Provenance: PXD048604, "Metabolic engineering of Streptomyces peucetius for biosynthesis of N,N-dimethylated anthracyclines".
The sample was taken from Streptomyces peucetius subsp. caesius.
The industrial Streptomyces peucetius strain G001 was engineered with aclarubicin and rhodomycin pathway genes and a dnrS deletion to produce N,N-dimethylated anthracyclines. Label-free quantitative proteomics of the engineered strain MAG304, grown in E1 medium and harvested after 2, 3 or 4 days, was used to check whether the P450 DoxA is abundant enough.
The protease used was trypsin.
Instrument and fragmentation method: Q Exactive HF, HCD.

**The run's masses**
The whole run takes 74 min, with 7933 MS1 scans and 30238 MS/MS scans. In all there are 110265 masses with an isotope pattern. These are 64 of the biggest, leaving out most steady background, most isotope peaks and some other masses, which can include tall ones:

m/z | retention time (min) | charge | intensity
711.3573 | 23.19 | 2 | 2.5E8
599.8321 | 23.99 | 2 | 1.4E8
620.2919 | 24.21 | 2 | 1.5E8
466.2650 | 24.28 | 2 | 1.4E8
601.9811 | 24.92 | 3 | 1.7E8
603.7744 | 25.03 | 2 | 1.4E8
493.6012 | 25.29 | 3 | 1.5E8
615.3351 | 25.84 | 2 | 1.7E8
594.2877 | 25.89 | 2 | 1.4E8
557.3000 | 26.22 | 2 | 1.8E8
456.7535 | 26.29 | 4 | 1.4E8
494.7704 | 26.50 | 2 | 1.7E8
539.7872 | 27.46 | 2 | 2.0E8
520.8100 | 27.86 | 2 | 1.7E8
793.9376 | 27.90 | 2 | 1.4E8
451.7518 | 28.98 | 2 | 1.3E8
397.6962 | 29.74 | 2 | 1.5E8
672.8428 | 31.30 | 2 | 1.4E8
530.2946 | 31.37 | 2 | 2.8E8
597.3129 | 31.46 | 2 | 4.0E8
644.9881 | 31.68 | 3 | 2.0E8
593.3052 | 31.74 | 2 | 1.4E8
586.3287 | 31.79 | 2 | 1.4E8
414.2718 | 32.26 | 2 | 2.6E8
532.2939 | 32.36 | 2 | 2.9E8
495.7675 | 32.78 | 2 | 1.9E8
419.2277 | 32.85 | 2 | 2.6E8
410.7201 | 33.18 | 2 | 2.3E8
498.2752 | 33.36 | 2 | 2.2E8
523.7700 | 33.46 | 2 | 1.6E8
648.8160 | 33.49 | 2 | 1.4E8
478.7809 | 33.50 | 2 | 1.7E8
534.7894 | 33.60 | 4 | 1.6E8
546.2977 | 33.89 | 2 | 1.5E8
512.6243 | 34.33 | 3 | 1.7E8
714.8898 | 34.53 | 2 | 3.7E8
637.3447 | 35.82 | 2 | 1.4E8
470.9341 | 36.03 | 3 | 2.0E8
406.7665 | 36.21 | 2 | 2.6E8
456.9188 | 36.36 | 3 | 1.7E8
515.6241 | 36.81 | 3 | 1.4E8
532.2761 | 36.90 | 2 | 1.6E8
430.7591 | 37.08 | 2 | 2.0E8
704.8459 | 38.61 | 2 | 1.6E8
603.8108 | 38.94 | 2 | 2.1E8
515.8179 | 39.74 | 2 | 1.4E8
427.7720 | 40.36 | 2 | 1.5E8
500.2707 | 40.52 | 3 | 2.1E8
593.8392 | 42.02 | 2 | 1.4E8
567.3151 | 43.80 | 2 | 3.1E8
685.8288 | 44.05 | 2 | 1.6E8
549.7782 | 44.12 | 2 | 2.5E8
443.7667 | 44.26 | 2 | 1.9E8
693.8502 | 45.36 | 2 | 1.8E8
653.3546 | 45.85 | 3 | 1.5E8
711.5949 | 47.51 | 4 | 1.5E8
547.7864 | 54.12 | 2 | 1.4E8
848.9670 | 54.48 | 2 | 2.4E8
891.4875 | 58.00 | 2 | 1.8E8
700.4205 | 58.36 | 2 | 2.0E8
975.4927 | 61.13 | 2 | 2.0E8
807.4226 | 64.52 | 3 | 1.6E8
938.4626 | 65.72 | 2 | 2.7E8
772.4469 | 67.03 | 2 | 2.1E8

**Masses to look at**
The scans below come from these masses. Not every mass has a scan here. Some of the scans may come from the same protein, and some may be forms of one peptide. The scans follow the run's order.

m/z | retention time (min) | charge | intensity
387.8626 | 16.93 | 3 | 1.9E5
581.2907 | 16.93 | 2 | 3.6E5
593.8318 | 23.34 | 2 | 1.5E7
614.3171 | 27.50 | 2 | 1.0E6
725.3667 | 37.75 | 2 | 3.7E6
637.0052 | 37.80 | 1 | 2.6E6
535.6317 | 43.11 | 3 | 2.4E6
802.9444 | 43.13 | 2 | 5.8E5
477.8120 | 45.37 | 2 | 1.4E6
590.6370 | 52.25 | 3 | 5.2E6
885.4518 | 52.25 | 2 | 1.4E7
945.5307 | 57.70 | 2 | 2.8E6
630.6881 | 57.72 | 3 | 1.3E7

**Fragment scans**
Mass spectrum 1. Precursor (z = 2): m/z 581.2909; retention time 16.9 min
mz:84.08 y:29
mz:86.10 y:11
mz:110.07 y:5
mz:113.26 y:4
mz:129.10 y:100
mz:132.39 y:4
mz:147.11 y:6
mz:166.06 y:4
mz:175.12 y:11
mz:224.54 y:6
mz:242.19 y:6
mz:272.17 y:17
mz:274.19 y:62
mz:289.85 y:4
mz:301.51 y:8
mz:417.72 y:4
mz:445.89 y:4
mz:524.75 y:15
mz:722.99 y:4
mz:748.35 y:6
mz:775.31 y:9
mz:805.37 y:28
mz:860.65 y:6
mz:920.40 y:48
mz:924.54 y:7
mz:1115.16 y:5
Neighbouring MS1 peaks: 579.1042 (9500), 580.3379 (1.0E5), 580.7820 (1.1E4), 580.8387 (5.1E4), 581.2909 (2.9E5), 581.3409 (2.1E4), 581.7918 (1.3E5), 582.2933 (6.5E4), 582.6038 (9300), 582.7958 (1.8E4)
Leading candidate: IKDGTEEDVR
Probability: 0.99
Interpreted peaks: y1 175.12 | y2 274.19 | y6 748.35 | y7 805.37 | y8 920.40 | y9^2 524.75 | b2 242.19 | immonium K-NH3 84.08 | immonium L/I 86.10

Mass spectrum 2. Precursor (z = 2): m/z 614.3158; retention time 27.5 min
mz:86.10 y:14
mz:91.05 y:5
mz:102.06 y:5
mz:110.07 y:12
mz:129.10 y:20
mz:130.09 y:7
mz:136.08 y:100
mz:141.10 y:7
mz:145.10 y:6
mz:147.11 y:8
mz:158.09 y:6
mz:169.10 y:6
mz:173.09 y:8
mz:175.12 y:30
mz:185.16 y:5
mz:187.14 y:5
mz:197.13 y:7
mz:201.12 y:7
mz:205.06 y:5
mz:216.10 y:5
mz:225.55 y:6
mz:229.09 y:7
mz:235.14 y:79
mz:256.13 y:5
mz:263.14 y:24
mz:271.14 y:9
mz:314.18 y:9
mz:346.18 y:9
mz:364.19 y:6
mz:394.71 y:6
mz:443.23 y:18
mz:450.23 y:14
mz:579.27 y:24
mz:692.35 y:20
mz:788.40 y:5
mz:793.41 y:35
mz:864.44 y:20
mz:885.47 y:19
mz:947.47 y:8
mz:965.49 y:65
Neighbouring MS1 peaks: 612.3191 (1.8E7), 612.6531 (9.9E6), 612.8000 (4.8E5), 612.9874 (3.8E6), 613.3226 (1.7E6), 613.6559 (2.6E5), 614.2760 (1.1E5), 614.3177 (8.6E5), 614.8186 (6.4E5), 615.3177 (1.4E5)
Leading candidate: YVTATIESTSR
Probability: 0.99
Interpreted peaks: y1 175.12 | y4 450.23 | y5 579.27 | y7 793.41 | y8 864.44 | y9 965.49 | b2 263.14 | b3 364.19 | y1-NH3 158.09 | y9-H2O 947.47 | b3-H2O 346.18 | a2 235.14 | internal-TA-CO 145.10 | internal-TA 173.09 | internal-VT 201.12 | immonium L/I 86.10 | immonium E 102.06 | immonium Y 136.08

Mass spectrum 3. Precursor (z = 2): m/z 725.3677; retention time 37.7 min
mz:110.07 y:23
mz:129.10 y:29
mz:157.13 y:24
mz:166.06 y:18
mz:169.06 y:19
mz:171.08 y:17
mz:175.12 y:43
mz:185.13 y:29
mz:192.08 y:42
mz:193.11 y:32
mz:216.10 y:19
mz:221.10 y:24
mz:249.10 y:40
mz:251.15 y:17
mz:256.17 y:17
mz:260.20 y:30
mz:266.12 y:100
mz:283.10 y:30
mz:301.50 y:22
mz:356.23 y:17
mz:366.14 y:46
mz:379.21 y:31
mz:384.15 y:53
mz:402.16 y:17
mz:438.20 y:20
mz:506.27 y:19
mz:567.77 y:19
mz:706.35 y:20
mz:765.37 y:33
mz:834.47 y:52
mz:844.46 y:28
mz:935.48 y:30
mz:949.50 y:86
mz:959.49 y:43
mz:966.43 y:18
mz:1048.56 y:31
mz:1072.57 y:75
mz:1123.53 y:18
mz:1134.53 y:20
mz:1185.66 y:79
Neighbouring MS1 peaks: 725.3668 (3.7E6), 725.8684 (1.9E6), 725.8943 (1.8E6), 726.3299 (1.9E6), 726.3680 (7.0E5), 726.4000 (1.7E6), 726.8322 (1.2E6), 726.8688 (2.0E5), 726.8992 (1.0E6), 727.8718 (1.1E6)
Leading candidate: EGNTVDGSGPYILK
Probability: 0.90
Interpreted peaks: y2 260.20 | y8 834.47 | y9 949.50 | y10 1048.56 | b4 402.16 | y1-H2O 129.10 | b2-H2O 169.06 | b3-H2O 283.10 | b4-H2O 384.15

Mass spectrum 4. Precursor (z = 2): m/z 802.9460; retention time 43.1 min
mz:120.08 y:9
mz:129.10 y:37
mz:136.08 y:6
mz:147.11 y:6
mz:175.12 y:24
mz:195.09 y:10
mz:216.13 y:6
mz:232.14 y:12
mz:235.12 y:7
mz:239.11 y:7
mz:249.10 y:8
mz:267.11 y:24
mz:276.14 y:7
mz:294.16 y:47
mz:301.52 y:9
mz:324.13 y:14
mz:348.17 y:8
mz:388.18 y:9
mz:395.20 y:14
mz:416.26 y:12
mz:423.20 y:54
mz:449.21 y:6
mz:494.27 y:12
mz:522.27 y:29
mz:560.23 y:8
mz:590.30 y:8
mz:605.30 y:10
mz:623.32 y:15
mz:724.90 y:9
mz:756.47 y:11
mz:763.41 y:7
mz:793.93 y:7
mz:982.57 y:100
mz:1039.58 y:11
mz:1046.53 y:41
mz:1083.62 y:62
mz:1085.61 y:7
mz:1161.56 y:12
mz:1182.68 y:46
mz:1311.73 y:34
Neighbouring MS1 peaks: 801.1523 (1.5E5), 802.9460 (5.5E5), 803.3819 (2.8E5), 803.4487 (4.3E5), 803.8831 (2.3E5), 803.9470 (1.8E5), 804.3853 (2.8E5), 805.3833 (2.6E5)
Leading candidate: VGHEVTPEQLVAIGR
Probability: 0.99
Interpreted peaks: y1 175.12 | y2 232.14 | y4 416.26 | y7 756.47 | y9 982.57 | y10 1083.62 | y11 1182.68 | y12 1311.73 | y13^2 724.90 | b3 294.16 | b4 423.20 | b5 522.27 | b6 623.32 | b3-H2O 276.14 | b6-H2O 605.30 | a2 129.10 | a4 395.20 | a5 494.27 | precursor-H2O^2 793.93 | internal-GH 195.09 | internal-HE-CO 239.11 | internal-HE-H2O 249.10 | internal-HE 267.11 | internal-GHE 324.13

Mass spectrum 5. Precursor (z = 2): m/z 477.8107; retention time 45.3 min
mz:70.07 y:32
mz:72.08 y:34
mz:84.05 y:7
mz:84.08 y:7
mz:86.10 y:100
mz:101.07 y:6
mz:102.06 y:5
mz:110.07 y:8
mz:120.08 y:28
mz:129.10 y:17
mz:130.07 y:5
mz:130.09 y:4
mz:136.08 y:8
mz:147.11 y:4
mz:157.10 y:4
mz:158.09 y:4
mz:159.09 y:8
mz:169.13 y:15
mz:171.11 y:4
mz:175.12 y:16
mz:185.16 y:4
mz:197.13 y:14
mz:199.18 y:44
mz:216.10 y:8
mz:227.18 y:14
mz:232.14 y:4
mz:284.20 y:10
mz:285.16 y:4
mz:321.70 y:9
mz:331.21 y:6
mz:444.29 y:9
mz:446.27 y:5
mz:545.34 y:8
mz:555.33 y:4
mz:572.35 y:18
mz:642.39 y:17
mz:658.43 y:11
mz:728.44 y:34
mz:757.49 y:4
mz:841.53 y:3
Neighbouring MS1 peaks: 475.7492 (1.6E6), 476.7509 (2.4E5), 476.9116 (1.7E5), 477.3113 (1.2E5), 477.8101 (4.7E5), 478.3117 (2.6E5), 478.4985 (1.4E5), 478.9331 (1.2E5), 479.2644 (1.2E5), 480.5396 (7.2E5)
Leading candidate: LLGVQIVGR
Probability: 0.99
Interpreted peaks: y1 175.12 | y2 232.14 | y3 331.21 | y4 444.29 | y5 572.35 | y7 728.44 | y8 841.53 | b2 227.18 | b3 284.20 | y1-NH3 158.09 | y5-NH3 555.33 | a2 199.18 | internal-GV-CO 129.10 | internal-GV 157.10 | internal-LG 171.11 | internal-GVQ 285.16 | immonium V 72.08 | immonium Q-NH3 84.05 | immonium L/I 86.10 | immonium Q 101.07

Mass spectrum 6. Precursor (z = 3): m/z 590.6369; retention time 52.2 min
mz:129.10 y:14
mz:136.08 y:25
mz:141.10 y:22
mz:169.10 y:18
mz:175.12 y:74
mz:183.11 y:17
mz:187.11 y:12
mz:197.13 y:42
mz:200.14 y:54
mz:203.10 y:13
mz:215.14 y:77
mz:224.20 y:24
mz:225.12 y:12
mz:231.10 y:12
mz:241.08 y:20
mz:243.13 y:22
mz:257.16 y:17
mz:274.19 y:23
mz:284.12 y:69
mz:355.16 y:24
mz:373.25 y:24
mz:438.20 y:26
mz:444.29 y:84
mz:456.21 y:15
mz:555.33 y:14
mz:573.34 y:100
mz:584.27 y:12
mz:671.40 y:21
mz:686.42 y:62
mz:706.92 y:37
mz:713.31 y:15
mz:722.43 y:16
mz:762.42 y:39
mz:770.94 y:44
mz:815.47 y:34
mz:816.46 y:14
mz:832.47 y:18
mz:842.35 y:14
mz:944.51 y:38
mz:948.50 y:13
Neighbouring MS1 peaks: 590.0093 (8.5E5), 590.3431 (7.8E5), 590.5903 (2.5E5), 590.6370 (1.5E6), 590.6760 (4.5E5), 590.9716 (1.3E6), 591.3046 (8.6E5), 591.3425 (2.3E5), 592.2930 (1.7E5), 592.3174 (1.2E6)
Leading candidate: ELPADATQEEIEAVVR
Probability: 0.99
Interpreted peaks: y1 175.12 | y2 274.19 | y3 373.25 | y4 444.29 | y5 573.34 | y6 686.42 | y8 944.51 | b2 243.13 | y2-NH3 257.16 | y5-H2O 555.33 | b2-H2O 225.12 | a2 215.14 | internal-PA-CO 141.10 | internal-PA 169.10 | internal-PAD 284.12 | internal-PADA 355.16 | internal-PADAT 456.21 | internal-PADATQ 584.27

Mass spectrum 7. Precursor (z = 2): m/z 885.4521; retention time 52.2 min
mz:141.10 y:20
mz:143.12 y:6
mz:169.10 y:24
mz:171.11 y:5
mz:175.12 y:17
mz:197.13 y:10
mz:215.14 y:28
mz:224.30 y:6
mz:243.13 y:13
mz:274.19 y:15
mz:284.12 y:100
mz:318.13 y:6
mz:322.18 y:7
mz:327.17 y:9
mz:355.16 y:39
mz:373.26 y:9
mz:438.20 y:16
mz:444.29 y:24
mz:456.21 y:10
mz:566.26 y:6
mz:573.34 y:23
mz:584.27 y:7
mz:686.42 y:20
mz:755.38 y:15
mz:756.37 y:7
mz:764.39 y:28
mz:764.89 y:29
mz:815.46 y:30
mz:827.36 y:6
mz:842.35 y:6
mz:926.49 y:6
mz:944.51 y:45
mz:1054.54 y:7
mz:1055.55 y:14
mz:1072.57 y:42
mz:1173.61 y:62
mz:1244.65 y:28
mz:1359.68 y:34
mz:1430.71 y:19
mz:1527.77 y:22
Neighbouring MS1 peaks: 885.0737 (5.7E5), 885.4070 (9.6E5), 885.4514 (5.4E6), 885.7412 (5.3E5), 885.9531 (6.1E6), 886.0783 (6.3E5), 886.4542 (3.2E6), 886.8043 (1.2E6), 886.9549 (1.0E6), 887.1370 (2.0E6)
Same neutral mass as scan 6, in a different charge state and at about the same time. Shared peaks include scan 6's b2, y1, y2, y3, y4, y5, y6 and y8.
Leading candidate: ELPADATQEEIEAVVR
Probability: 0.99
Interpreted peaks: y1 175.12 | y2 274.19 | y3 373.26 | y4 444.29 | y5 573.34 | y6 686.42 | y7 815.46 | y8 944.51 | y9 1072.57 | y10 1173.61 | y11 1244.65 | y12 1359.68 | y13 1430.71 | y14 1527.77 | y14^2 764.39 | b2 243.13 | y8-H2O 926.49 | y9-NH3 1055.55 | y14-H2O^2 755.38 | b3-H2O 322.18 | a2 215.14 | internal-PA-CO 141.10 | internal-AV-CO 143.12 | internal-PA 169.10 | internal-AV 171.11 | internal-PAD 284.12 | internal-PADA 355.16 | internal-PADAT 456.21 | internal-PADATQ 584.27 | y14^2+i 764.89

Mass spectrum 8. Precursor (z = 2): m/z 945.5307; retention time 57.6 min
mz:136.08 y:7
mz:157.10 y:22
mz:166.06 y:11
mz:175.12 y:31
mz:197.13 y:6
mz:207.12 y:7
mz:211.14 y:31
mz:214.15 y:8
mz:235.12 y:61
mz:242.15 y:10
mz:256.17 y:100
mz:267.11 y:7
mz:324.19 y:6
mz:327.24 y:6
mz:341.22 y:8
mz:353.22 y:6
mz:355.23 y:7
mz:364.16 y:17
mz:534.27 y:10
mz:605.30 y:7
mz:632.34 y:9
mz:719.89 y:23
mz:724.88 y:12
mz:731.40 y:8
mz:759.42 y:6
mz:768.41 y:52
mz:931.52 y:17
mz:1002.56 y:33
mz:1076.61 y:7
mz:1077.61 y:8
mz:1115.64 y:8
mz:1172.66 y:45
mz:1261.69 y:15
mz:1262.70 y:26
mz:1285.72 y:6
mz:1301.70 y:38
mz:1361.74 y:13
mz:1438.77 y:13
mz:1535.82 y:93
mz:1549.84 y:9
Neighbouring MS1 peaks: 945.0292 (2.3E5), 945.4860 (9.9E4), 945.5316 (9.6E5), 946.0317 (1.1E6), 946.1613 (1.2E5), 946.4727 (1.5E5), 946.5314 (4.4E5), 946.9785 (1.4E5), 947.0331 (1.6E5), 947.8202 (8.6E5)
Leading candidate: GVVVPHEGIASLVATAVDR
Probability: 0.99
Interpreted peaks: y1 175.12 | y6 632.34 | y7 731.40 | y9 931.52 | y10 1002.56 | y11 1115.64 | y12 1172.66 | y13 1301.70 | y14 1438.77 | y14^2 719.89 | y15 1535.82 | y15^2 768.41 | b2 157.10 | b3 256.17 | b4 355.23 | a4 327.24 | internal-VP 197.13 | internal-PH-CO 207.12 | internal-PH 235.12 | internal-GIA 242.15 | internal-HE 267.11 | internal-PHE 364.16 | internal-PHEGI 534.27 | internal-PHEGIA 605.30

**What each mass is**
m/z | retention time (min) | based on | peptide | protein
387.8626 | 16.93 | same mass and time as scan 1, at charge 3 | IKDGTEEDVR | -
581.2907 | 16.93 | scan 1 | IKDGTEEDVR | -
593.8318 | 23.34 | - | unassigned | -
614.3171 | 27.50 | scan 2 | YVTATIESTSR | FAD-dependent oxidoreductase (A0ABY6IH14)
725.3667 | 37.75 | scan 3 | EGNTVDGSGPYILK | -
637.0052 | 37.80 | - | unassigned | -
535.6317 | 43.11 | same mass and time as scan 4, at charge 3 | VGHEVTPEQLVAIGR | -
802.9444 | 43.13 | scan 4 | VGHEVTPEQLVAIGR | -
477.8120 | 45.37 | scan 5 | LLGVQIVGR | FAD-dependent oxidoreductase (A0ABY6IH14)
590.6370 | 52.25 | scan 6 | ELPADATQEEIEAVVR | -
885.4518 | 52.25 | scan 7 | ELPADATQEEIEAVVR | -
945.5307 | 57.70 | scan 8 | GVVVPHEGIASLVATAVDR | -
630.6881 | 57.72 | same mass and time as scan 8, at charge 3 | GVVVPHEGIASLVATAVDR | -

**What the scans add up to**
- Scans 2 and 5: 2 peptides of FAD-dependent oxidoreductase (OGH68_29170, A0ABY6IH14). These scans cover residues 367-377 and 400-408 of its 464 residues.